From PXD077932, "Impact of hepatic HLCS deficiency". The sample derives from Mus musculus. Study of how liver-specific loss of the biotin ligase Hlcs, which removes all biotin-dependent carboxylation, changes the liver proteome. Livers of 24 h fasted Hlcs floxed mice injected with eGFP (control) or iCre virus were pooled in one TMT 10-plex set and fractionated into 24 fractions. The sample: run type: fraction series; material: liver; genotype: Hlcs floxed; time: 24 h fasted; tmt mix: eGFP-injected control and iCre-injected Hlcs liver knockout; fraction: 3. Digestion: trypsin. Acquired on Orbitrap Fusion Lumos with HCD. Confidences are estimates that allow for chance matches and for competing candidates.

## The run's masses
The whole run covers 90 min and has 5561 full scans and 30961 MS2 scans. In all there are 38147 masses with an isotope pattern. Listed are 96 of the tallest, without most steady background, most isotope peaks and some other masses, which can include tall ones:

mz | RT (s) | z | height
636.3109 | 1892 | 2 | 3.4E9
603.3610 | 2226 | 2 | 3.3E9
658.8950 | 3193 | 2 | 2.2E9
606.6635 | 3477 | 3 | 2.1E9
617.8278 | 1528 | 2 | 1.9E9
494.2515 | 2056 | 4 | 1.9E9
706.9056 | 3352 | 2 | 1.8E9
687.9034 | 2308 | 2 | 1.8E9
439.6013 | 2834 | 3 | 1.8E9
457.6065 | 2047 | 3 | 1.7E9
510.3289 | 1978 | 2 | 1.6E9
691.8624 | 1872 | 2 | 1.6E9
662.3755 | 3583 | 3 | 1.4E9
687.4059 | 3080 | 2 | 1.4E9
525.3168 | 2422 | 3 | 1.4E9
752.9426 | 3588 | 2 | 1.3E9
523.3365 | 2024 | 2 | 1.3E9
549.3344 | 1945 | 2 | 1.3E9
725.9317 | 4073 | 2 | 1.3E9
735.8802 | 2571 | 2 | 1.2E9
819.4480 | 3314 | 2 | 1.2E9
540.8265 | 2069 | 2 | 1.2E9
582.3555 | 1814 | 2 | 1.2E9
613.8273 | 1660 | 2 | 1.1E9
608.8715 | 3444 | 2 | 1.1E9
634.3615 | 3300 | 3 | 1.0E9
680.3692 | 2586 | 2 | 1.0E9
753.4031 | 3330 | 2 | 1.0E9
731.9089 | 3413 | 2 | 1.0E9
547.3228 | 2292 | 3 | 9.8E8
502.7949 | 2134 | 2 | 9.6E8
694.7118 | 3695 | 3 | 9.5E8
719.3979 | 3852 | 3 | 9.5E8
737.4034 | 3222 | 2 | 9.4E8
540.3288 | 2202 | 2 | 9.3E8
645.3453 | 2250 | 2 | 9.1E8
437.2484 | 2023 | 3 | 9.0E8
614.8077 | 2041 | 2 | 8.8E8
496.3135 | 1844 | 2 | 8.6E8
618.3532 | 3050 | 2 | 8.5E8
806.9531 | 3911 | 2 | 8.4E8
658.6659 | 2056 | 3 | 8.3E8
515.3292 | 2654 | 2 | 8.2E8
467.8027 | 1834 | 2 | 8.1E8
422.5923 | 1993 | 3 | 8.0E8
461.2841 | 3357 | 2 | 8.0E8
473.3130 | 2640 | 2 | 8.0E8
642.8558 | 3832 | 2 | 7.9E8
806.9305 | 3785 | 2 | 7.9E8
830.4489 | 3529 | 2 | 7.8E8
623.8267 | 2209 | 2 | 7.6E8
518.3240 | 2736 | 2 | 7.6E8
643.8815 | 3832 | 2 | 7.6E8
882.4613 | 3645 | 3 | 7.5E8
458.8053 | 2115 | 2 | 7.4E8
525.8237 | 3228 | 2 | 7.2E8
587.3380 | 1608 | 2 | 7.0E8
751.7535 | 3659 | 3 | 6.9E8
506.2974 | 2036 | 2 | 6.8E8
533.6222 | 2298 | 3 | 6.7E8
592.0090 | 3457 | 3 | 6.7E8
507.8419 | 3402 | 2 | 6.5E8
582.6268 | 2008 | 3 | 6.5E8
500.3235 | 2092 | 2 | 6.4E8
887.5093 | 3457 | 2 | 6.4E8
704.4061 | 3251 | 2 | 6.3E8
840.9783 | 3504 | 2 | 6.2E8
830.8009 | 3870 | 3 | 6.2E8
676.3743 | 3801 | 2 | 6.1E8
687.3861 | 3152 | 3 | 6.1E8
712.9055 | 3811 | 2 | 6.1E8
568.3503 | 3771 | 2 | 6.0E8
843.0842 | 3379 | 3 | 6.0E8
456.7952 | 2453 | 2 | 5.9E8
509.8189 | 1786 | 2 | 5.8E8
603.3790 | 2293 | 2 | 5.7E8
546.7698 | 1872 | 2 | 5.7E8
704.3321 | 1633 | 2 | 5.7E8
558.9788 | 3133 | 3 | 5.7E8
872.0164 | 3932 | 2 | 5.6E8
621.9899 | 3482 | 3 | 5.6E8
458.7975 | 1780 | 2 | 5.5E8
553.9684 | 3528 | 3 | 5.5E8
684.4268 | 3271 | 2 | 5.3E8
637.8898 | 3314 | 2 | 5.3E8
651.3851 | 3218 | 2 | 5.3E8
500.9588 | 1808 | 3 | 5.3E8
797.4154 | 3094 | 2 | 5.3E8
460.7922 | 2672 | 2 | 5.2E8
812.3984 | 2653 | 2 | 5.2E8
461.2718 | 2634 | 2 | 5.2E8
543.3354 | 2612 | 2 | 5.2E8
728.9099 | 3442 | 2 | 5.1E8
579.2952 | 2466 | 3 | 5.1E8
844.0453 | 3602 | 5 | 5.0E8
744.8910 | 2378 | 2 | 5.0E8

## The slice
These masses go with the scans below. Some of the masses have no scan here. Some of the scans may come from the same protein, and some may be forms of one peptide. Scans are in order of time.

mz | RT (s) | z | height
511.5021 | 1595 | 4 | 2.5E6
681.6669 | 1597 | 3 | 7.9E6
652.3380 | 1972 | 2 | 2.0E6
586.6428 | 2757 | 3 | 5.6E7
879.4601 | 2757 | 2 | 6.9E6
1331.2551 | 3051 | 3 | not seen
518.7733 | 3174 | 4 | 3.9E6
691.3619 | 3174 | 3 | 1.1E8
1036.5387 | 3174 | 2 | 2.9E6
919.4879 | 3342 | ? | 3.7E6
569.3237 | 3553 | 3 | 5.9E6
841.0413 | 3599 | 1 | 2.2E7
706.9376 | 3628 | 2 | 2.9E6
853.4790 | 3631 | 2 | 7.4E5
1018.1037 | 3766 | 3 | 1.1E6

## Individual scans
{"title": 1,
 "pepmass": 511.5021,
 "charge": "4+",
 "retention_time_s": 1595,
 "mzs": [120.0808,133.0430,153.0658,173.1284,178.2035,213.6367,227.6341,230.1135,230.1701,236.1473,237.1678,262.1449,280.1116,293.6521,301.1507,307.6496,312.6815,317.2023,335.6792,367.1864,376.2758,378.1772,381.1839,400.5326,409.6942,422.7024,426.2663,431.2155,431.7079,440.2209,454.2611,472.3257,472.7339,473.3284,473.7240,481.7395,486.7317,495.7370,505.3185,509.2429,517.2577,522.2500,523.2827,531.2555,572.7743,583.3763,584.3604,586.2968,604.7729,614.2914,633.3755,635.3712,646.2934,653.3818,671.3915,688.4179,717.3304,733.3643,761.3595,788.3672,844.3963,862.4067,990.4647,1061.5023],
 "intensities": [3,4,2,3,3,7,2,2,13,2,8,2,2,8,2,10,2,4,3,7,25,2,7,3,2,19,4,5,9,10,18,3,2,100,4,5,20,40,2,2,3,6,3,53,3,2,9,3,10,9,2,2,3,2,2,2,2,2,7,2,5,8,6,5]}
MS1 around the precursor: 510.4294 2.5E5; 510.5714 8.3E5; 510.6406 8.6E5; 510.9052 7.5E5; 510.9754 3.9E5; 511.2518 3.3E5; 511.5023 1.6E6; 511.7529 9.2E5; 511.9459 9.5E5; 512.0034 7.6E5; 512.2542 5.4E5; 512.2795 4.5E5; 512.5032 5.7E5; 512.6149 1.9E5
Peak labels:
Imm-F: 120.08
Imm-C(cam): 133.04
b(2)²⁺: 227.63
int. TQ: 230.11
cleaved tag: 230.17
y(2)²⁺: 237.17
int. TQA: 301.15
b(3)²⁺: 307.65
b(1): 317.20
y(1): 376.28
b(4)²⁺: 381.18
b(5)-H2O²⁺: 422.70
a(2): 426.27
b(5)²⁺: 431.71
b(2): 454.26
y(2): 473.33
b(6)-H2O²⁺: 486.73
b(6)²⁺: 495.74
b(7)-H2O²⁺: 522.25
b(7)²⁺: 531.26
y(3)-H2O: 583.38
y(3)-NH3: 584.36
a(3): 586.30
b(8)²⁺: 604.77
b(3): 614.29
y(4)-NH3: 671.39
y(4): 688.42
a(4): 733.36
b(4): 761.36
b(5)-H2O: 844.40
b(5): 862.41
b(6): 990.46
b(7): 1061.50
Proposed peptides:
#1 [TMT6plex]-SHC[Carbamidomethyl]FTQAM[Oxidation]M[Oxidation]SQPK[TMT6plex] [confident, 99%]
From: Phosphatidylethanolamine N-methyltransferase (Pemt, Q61907)

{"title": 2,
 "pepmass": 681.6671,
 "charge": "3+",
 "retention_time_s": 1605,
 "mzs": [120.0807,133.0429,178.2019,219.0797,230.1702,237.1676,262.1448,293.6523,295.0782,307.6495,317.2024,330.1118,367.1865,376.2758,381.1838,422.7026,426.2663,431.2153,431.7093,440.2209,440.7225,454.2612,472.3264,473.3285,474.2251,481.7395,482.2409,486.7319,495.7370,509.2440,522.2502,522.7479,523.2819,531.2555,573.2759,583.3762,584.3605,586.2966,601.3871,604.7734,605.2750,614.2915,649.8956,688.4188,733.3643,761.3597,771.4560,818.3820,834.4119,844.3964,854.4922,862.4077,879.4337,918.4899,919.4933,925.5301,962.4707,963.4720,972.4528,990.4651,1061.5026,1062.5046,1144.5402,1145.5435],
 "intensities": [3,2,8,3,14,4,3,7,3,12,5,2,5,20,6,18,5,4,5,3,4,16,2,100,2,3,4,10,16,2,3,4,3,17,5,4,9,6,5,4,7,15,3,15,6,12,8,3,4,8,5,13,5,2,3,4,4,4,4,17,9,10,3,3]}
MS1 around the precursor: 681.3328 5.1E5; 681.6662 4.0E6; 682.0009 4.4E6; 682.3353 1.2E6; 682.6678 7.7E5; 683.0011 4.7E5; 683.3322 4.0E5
The same neutral mass as scan 1, at another charge and at about the same time. The peaks in common include scan 1's b(6)²⁺, b(7), b(7)²⁺, b(8)²⁺, y(1), y(2), y(2)²⁺ and y(4).
Peak labels:
Imm-F: 120.08
Imm-C(cam): 133.04
int. AM[Oxidation]: 219.08
cleaved tag: 230.17
y(2)²⁺: 237.17
int. M[Oxidation]M[Oxidation]: 295.08
b(3)²⁺: 307.65
b(1): 317.20
y(1): 376.28
b(4)²⁺: 381.18
b(5)-H2O²⁺: 422.70
a(2): 426.27
b(5)²⁺: 431.71
b(2): 454.26
y(2): 473.33
b(6)-H2O²⁺: 486.73
b(6)²⁺: 495.74
b(7)-H2O²⁺: 522.25
b(7)-H2O²⁺ M+1: 522.75
b(7)²⁺: 531.26
y(3)-H2O: 583.38
y(3)-NH3: 584.36
a(3): 586.30
y(3): 601.39
b(8)²⁺: 604.77
b(3): 614.29
y(4): 688.42
a(4): 733.36
b(4): 761.36
y(5)-CH4SO: 771.46
a(5): 834.41
b(5)-H2O: 844.40
b(5): 862.41
y(6)-CH4SO: 918.49
y(6)-CH4SO M+1: 919.49
a(6): 962.47
a(6) M+1: 963.47
b(6)-H2O: 972.45
b(6): 990.47
b(7): 1061.50
b(7) M+1: 1062.50
b(8)-CH4SO: 1144.54
b(8)-CH4SO M+1: 1145.54
Proposed peptides:
#1 [TMT6plex]-SHC[Carbamidomethyl]FTQAM[Oxidation]M[Oxidation]SQPK[TMT6plex] [confident, 99%]
From: Phosphatidylethanolamine N-methyltransferase (Pemt, Q61907)

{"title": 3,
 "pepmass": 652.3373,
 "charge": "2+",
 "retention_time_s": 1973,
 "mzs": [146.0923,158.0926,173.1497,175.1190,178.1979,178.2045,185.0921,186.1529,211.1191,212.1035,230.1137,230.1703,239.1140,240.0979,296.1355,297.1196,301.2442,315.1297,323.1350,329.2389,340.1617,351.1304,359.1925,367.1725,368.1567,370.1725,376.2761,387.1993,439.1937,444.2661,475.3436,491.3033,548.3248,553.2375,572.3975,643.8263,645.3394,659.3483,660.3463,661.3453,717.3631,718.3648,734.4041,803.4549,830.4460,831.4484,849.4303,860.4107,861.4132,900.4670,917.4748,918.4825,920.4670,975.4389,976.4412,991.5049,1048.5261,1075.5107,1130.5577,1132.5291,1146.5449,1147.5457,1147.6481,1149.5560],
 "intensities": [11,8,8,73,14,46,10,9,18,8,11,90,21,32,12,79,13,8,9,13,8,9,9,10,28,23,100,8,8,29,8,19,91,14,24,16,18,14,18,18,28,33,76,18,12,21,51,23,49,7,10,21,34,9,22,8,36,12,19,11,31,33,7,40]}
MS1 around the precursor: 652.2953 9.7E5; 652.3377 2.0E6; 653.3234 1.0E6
Peak labels:
y(1)-NH3: 158.09
y(1): 175.12
cleaved tag: 230.17
a(1): 301.24
b(1): 329.24
y(3)-NH3: 370.17
y(3): 387.20
b(2): 444.27
precursor-NH3²⁺: 643.83
b(4): 660.35
b(5): 717.36
b(6): 830.45
y(8): 860.41
b(7): 917.47
y(9): 975.44
Proposed peptides:
#1 [TMT6plex]-VDSEGISPN[Deamidated]R [confident, 98%]
From: Peroxisomal multifunctional enzyme type 2 (Hsd17b4, P51660)

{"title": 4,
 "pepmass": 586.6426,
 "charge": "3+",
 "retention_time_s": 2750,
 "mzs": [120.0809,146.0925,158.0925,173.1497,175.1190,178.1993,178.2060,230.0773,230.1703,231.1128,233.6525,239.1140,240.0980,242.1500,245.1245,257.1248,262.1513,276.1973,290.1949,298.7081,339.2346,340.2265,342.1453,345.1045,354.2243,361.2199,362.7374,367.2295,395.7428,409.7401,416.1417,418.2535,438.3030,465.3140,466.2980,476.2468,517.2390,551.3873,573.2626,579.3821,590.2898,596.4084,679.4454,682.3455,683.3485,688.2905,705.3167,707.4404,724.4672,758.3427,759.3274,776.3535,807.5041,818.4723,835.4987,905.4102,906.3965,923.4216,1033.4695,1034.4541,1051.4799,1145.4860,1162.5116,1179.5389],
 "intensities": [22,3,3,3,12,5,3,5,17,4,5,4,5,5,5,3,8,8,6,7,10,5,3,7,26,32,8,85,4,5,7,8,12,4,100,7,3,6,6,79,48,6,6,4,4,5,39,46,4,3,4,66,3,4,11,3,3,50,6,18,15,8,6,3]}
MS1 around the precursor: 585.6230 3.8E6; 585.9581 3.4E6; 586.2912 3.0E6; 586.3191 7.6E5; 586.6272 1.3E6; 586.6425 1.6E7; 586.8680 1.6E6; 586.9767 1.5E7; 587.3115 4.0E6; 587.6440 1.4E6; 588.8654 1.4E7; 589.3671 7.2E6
Peak labels:
Imm-F: 120.08
y(1)-NH3: 158.09
y(1): 175.12
int. DN: 230.08
cleaved tag: 230.17
b(2)²⁺: 233.65
int. LQ: 242.15
y(2)-NH3: 245.12
int. QQ: 257.12
y(2): 262.15
b(3)²⁺: 290.19
a(1): 339.23
int. DND: 345.10
b(4)²⁺: 354.22
y(3): 361.22
b(1): 367.23
b(5)-NH3²⁺: 409.74
int. ADND: 416.14
b(5)²⁺: 418.25
a(2): 438.30
b(2): 466.30
y(4): 476.25
y(9)-H2O²⁺: 517.24
a(3): 551.39
y(5)-NH3: 573.26
b(3): 579.38
y(5): 590.29
a(4): 679.45
y(6)-NH3: 688.29
y(6): 705.32
b(4): 707.44
y(7)-H2O: 758.34
y(7)-NH3: 759.33
y(7): 776.35
a(5): 807.50
b(5)-NH3: 818.47
b(5): 835.50
y(8)-H2O: 905.41
y(8)-NH3: 906.40
y(8): 923.42
y(9)-H2O: 1033.47
y(9)-NH3: 1034.45
y(9): 1051.48
y(10)-NH3: 1162.51
y(10): 1179.54
Proposed peptides:
#1 [TMT6plex]-HVLQQFADNDVSR [confident, 99%]
From: Peroxisomal multifunctional enzyme type 2 (Hsd17b4, P51660)

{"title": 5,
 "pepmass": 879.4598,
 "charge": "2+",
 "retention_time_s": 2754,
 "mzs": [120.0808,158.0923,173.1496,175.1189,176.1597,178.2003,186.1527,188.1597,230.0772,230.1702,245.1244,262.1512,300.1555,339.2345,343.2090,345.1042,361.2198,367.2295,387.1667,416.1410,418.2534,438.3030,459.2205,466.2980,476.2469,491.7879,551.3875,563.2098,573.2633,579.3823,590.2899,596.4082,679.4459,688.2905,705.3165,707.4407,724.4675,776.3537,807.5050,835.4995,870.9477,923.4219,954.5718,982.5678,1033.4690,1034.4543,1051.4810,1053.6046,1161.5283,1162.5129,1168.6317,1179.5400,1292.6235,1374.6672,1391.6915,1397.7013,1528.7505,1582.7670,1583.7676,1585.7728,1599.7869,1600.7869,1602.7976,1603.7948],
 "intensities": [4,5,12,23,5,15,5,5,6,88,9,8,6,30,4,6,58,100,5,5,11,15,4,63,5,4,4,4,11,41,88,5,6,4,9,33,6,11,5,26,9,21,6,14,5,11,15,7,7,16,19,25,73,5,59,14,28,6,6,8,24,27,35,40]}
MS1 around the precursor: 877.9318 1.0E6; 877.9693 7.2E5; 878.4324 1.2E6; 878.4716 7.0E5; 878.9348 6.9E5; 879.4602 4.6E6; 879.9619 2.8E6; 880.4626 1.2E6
The same neutral mass as scan 4, in a different charge state and at about the same time. Shared peaks include that scan's y(3), y(4), y(5), y(6), y(7), y(8), y(9) and y(10).
Peak labels:
Imm-F: 120.08
y(1)-NH3: 158.09
y(1): 175.12
int. DN: 230.08
cleaved tag: 230.17
y(2)-NH3: 245.12
y(2): 262.15
a(1): 339.23
y(3)-H2O: 343.21
int. DND: 345.10
y(3): 361.22
b(1): 367.23
int. ADND: 416.14
a(2): 438.30
y(4)-NH3: 459.22
b(2): 466.30
y(4): 476.25
b(6)²⁺: 491.79
a(3): 551.39
y(5)-NH3: 573.26
b(3): 579.38
y(5): 590.29
a(4): 679.45
y(6)-NH3: 688.29
y(6): 705.32
b(4): 707.44
y(7): 776.35
a(5): 807.51
b(5): 835.50
precursor-NH3²⁺: 870.95
y(8): 923.42
a(6): 954.57
b(6): 982.57
y(9)-H2O: 1033.47
y(9)-NH3: 1034.45
y(9): 1051.48
b(7): 1053.60
y(10)-H2O: 1161.53
y(10)-NH3: 1162.51
b(8): 1168.63
y(10): 1179.54
y(11): 1292.62
y(12)-NH3: 1374.67
y(12): 1391.69
b(10): 1397.70
Proposed peptides:
#1 [TMT6plex]-HVLQQFADNDVSR [confident, 99%]
From: Peroxisomal multifunctional enzyme type 2 (Hsd17b4, P51660)

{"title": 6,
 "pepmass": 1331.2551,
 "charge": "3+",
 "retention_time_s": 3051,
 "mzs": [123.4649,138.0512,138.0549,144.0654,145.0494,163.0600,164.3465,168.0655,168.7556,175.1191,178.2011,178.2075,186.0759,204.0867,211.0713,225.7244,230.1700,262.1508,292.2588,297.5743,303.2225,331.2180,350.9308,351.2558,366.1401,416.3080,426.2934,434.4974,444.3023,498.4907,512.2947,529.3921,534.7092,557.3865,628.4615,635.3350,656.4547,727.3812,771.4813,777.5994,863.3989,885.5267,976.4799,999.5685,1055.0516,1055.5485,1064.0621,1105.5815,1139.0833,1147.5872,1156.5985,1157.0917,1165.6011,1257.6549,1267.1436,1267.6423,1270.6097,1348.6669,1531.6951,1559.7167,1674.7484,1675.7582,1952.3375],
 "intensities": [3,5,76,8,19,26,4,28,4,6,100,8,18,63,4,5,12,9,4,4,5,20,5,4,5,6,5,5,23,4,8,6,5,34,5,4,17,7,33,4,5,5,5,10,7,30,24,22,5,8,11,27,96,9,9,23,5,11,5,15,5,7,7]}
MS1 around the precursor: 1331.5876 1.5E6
Peak labels:
HexNAc fragment oxonium: 138.05
HexNAc fragment oxonium: 144.07
HexNAc-2H2O oxonium: 168.07
y(1): 175.12
HexNAc-H2O oxonium: 186.08
HexNAc oxonium: 204.09
cleaved tag: 230.17
y(2): 262.15
a(1): 303.22
b(1): 331.22
HexHexNAc oxonium: 366.14
a(2): 416.31
b(2)-H2O: 426.29
b(2): 444.30
y(4): 512.29
a(3): 529.39
b(3): 557.39
a(4): 628.46
b(4): 656.45
y(6): 727.38
b(5): 771.48
b(6): 885.53
b(7): 999.57
Y0²⁺: 1064.06
Y1²⁺: 1165.60
Y2²⁺: 1267.14
Y2²⁺ M+1: 1267.64
Proposed peptides:
#1 [TMT6plex]-TILVDNNTWNNTHISR with an N-glycan of composition HexNAc2Hex9 (+1864.634 Da); the site is not settled [probable, 90%]
From: Dolichyl-diphosphooligosaccharide--protein glycosyltransferase subunit STT3A (Stt3a, P46978)

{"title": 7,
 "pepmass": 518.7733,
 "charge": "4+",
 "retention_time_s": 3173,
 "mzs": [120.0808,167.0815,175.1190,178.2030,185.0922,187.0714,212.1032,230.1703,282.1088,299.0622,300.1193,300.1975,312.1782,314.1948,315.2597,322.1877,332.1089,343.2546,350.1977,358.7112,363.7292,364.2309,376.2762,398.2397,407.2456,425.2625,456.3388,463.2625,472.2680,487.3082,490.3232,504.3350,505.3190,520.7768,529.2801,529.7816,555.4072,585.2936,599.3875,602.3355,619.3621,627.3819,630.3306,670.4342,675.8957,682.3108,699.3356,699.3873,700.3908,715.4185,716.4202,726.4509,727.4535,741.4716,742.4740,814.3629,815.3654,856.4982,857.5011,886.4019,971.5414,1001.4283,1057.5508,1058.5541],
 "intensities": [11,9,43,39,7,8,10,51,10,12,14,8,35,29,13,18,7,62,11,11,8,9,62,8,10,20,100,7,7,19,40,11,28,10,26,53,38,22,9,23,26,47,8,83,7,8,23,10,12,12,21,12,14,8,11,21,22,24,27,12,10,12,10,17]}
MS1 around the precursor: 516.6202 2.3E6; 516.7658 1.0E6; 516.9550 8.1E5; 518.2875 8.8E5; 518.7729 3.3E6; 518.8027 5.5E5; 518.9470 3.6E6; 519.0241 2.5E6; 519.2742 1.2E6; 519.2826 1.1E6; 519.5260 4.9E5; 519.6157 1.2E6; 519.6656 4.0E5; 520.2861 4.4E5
Peak labels:
Imm-F: 120.08
cleaved tag: 230.17
int. DPS-H2O: 282.11
int. DPS: 300.12
b(3)²⁺: 314.19
a(1): 315.26
int. SED: 332.11
b(1): 343.25
y(4)-NH3²⁺: 350.20
y(4)²⁺: 358.71
b(4)²⁺: 363.73
y(1): 376.28
b(5)-H2O²⁺: 398.24
b(5)²⁺: 407.25
y(2)-H2O: 487.31
b(2): 490.32
y(2): 505.32
b(7)²⁺: 529.28
a(3): 599.39
y(3)-NH3: 602.34
y(3): 619.36
b(3): 627.38
y(4)-NH3: 699.39
y(4): 716.42
b(4): 726.45
b(7): 1057.55
Proposed peptides:
#1 [TMT6plex]-LFHVSEDPSDPNEK[TMT6plex] [confident, 99%]
From: Glycogen debranching enzyme (Agl, F8VPN4)

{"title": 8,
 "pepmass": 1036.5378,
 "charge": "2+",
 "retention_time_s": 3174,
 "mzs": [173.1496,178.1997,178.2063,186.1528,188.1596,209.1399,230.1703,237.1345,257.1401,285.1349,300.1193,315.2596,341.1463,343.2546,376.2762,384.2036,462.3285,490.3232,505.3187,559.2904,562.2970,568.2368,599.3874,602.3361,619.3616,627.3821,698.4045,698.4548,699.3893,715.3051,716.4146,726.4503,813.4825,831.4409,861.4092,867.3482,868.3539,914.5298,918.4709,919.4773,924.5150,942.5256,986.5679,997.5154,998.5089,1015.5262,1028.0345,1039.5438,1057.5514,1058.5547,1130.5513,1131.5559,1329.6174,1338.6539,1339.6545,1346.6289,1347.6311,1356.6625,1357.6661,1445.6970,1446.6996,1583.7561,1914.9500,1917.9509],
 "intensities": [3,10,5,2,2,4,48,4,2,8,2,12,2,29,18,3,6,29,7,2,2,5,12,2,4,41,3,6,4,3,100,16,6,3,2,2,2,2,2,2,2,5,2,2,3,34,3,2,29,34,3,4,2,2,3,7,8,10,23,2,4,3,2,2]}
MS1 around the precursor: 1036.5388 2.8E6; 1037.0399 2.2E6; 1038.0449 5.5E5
The same neutral mass as scan 7, in a different charge state and at about the same time. Recurring here: that scan's b(2), b(3), b(4), b(7), y(1), y(2), y(3) and y(4).
Peak labels:
int. HV-CO: 209.14
cleaved tag: 230.17
int. HV: 237.13
int. FH-CO: 257.14
int. FH: 285.13
int. DPS: 300.12
a(1): 315.26
int. PNE: 341.15
b(1): 343.25
y(1): 376.28
int. FHV: 384.20
a(2): 462.33
b(2): 490.32
y(2): 505.32
a(3): 599.39
y(3)-NH3: 602.34
y(3): 619.36
b(3): 627.38
y(4)-H2O: 698.40
a(4): 698.45
y(4)-NH3: 699.39
y(4): 716.41
b(4): 726.45
b(5): 813.48
y(5): 831.44
a(6): 914.53
y(6): 918.47
y(6) M+1: 919.48
b(6)-H2O: 924.52
b(6): 942.53
y(7)-H2O: 997.52
y(7)-NH3: 998.51
y(7): 1015.53
precursor-NH3²⁺: 1028.03
b(7)-H2O: 1039.54
b(7): 1057.55
b(7) M+1: 1058.55
y(8): 1130.55
b(10)-H2O: 1338.65
b(10)-H2O M+1: 1339.65
y(10): 1346.63
y(10) M+1: 1347.63
b(10): 1356.66
y(11): 1445.70
Proposed peptides:
#1 [TMT6plex]-LFHVSEDPSDPNEK[TMT6plex] [confident, 99%]
From: Glycogen debranching enzyme (Agl, F8VPN4)

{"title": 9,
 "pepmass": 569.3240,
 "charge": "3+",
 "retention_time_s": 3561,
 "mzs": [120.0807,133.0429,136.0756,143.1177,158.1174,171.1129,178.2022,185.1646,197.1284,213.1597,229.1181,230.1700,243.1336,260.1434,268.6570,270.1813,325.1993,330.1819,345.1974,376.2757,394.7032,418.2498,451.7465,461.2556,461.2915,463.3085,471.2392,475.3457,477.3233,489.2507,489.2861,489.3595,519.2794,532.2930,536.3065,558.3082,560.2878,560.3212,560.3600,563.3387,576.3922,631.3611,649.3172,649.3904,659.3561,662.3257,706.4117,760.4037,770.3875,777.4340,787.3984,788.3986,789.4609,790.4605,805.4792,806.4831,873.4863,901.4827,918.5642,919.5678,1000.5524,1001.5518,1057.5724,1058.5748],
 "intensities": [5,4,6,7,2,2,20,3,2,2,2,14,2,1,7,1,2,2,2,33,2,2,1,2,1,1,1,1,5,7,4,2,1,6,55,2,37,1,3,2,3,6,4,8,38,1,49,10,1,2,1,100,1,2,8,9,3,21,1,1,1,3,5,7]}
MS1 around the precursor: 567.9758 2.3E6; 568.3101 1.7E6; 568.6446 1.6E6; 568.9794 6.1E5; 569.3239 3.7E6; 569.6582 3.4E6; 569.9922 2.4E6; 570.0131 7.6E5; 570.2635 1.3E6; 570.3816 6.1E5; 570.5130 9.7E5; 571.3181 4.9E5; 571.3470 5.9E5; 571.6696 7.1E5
Peak labels:
Imm-C(cam): 133.04
int. AV-CO: 143.12
int. AV: 171.11
int. IV-CO: 185.16
int. IV: 213.16
int. VE: 229.12
cleaved tag: 230.17
int. EI: 243.13
y(2)-NH3²⁺: 260.14
y(2)²⁺: 268.66
int. IVG: 270.18
y(3)²⁺: 325.20
b(1): 345.20
y(1): 376.28
a(3): 461.26
b(3)-H2O: 471.24
b(3): 489.25
y(2)-NH3: 519.28
a(4): 532.29
y(2): 536.31
b(4): 560.29
a(5): 631.36
y(3): 649.39
b(5): 659.36
y(4): 706.41
a(6): 760.40
b(6)-H2O: 770.39
b(6): 788.40
y(5): 805.48
a(7): 873.49
b(7): 901.48
y(6): 918.56
y(6) M+1: 919.57
b(8): 1000.55
b(9): 1057.57
Proposed peptides:
#1 [TMT6plex]-DGSAVEIVGLC[Carbamidomethyl]K[TMT6plex] [confident, 99%]
From: Glycogen debranching enzyme (Agl, F8VPN4)

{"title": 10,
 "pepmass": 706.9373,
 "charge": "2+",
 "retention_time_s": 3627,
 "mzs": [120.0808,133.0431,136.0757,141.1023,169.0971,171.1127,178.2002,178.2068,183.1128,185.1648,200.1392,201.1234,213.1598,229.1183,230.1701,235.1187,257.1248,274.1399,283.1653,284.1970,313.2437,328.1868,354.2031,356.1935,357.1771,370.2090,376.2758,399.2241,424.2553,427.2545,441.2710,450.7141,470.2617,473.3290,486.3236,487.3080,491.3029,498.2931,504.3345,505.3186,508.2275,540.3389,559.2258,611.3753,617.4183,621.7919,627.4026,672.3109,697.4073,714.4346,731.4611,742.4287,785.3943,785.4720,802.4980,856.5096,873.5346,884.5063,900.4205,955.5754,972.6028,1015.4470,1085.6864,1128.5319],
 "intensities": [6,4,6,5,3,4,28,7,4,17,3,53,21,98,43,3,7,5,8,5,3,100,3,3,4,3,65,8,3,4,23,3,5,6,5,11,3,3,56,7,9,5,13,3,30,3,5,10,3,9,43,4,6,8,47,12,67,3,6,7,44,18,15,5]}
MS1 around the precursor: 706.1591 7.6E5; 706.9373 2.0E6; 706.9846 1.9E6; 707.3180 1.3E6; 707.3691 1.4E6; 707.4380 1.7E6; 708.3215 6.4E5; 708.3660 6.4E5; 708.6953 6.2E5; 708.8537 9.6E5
Peak labels:
int. VA: 171.11
int. LV-CO: 185.16
a(2): 201.12
int. LV: 213.16
b(2): 229.12
cleaved tag: 230.17
int. AAN: 257.12
int. IVA: 284.20
b(3): 328.19
int. NLQ: 356.19
int. AANL: 370.21
y(1): 376.28
b(4): 441.27
y(2)-H2O: 486.32
y(2)-NH3: 487.31
y(2): 504.33
b(5): 540.34
b(6): 611.38
y(3): 617.42
y(4)-NH3: 714.43
y(4): 731.46
y(5)-NH3: 785.47
y(5): 802.50
y(6)-NH3: 856.51
y(6): 873.53
y(7)-NH3: 955.58
y(7): 972.60
y(8): 1085.69
Proposed peptides:
#1 DLVIVAANLQK[TMT6plex] [confident, 99%]
From: Serine/threonine-protein kinase OSR1 (Oxsr1, Q6P9R2)

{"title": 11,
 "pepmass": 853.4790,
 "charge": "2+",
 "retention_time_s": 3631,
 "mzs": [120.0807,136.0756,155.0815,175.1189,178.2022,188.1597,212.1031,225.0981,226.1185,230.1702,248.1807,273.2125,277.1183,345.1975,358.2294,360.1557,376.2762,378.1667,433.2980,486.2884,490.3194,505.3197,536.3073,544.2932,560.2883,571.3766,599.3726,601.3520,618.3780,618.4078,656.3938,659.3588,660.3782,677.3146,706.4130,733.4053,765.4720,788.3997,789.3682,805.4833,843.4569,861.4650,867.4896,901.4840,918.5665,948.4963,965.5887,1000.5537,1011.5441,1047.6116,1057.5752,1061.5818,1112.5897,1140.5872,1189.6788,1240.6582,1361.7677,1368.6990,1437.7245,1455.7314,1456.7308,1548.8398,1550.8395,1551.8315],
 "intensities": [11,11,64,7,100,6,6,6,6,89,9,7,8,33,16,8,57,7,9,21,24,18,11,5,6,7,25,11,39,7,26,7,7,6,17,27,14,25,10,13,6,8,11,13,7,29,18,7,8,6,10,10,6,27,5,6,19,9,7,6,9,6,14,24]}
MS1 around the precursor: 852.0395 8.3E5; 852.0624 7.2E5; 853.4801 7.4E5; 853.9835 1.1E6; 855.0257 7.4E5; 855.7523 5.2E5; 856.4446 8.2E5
Same neutral mass as scan 9, at another charge. The peaks in common include scan 9's b(7), b(8), b(9), y(1), y(2), y(4), y(5) and y(6).
Peak labels:
cleaved tag: 230.17
b(1): 345.20
y(1): 376.28
y(2): 536.31
b(4): 560.29
b(5): 659.36
y(4): 706.41
b(6): 788.40
y(5): 805.48
b(7): 901.48
y(6): 918.57
b(8): 1000.55
y(7): 1047.61
b(9): 1057.58
y(11): 1361.77
Proposed peptides:
#1 [TMT6plex]-DGSAVEIVGLC[Carbamidomethyl]K[TMT6plex] [confident, 99%]
From: Glycogen debranching enzyme (Agl, F8VPN4)
Likely interfering peptide: [TMT6plex]-QQLGPNSGEVESHLSFLEK[TMT6plex] (3+), giving b(2) 486.29, y(2) 505.32, b(3) 599.37, y(3) 618.41, b(4) 656.39, y(4) 765.47, b(6) 867.49, y(6) 965.59, b(8) 1011.54, b(9) 1140.59, y(8) 1189.68, b(11) 1368.70, b(12) 1455.73

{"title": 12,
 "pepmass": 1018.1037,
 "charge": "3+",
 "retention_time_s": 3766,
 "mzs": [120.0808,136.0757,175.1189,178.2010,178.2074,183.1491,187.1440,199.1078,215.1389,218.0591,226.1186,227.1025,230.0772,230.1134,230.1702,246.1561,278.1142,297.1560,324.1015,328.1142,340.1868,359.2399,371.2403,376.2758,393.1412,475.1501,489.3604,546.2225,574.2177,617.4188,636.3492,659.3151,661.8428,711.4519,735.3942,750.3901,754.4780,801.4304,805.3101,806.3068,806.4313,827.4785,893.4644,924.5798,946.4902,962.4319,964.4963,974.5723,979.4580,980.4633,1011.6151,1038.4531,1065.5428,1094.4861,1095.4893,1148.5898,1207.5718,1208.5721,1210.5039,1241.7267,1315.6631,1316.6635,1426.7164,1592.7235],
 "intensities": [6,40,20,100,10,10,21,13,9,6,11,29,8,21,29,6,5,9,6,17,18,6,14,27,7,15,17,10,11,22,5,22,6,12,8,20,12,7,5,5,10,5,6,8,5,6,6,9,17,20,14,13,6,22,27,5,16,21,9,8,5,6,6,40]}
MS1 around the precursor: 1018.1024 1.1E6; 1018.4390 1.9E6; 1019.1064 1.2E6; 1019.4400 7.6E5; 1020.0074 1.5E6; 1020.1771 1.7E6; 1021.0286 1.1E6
Peak labels:
Imm-Y: 136.08
y(1): 175.12
a(2): 187.14
b(2): 215.14
y(2): 246.16
int. DPD: 328.11
y(3): 359.24
int. YDN: 393.14
int. PDDM[Oxidation]: 475.15
int. PDDM[Oxidation]V: 574.22
y(5): 636.35
y(6): 750.39
y(8)-NH3: 962.43
y(8): 979.46
y(8) M+1: 980.46
y(9): 1094.49
y(9) M+1: 1095.49
y(10): 1207.57
y(10) M+1: 1208.57
Proposed peptides:
#1 TLDPDDM[Oxidation]VYC[Carbamidomethyl]GVYDNALDNDNYNLAR [probable, 85%]
#2 another sequence or form [unlikely, 15%]
From: Glycogen debranching enzyme (Agl, F8VPN4)

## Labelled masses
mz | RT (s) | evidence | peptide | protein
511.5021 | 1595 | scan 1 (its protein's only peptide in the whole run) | [TMT6plex]-SHC[Carbamidomethyl]FTQAM[Oxidation]M[Oxidation]SQPK[TMT6plex] | Pemt (rests on one peptide)
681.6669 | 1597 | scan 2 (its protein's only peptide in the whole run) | [TMT6plex]-SHC[Carbamidomethyl]FTQAM[Oxidation]M[Oxidation]SQPK[TMT6plex] | Pemt (rests on one peptide)
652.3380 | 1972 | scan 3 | [TMT6plex]-VDSEGISPN[Deamidated]R | Hsd17b4
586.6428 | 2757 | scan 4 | [TMT6plex]-HVLQQFADNDVSR | Hsd17b4
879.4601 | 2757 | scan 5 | [TMT6plex]-HVLQQFADNDVSR | Hsd17b4
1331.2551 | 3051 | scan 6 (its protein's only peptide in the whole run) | [TMT6plex]-TILVDNNTWNNTHISR plus an N-glycan of composition HexNAc2Hex9 (+1864.634 Da), site not determined | Stt3a (rests on one peptide)
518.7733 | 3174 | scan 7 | [TMT6plex]-LFHVSEDPSDPNEK[TMT6plex] | Agl
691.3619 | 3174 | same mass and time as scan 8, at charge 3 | [TMT6plex]-LFHVSEDPSDPNEK[TMT6plex] | Agl
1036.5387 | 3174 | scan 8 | [TMT6plex]-LFHVSEDPSDPNEK[TMT6plex] | Agl
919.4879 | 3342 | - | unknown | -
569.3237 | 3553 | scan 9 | [TMT6plex]-DGSAVEIVGLC[Carbamidomethyl]K[TMT6plex] | Agl
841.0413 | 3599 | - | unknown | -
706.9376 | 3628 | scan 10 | DLVIVAANLQK[TMT6plex] | Oxsr1
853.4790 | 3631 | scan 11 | [TMT6plex]-DGSAVEIVGLC[Carbamidomethyl]K[TMT6plex] | Agl
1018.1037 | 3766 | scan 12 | TLDPDDM[Oxidation]VYC[Carbamidomethyl]GVYDNALDNDNYNLAR | Agl

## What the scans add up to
- Scans 3, 4 and 5: 2 peptides of Peroxisomal multifunctional enzyme type 2 (Hsd17b4, P51660). These scans cover residues 302-311 and 542-554 of its 735 residues.
- Scans 7, 8, 9, 11 and 12: 3 peptides of Glycogen debranching enzyme (Agl, F8VPN4). These scans cover residues 1280-1291, 1338-1351 and 1416-1441 of its 1532 residues.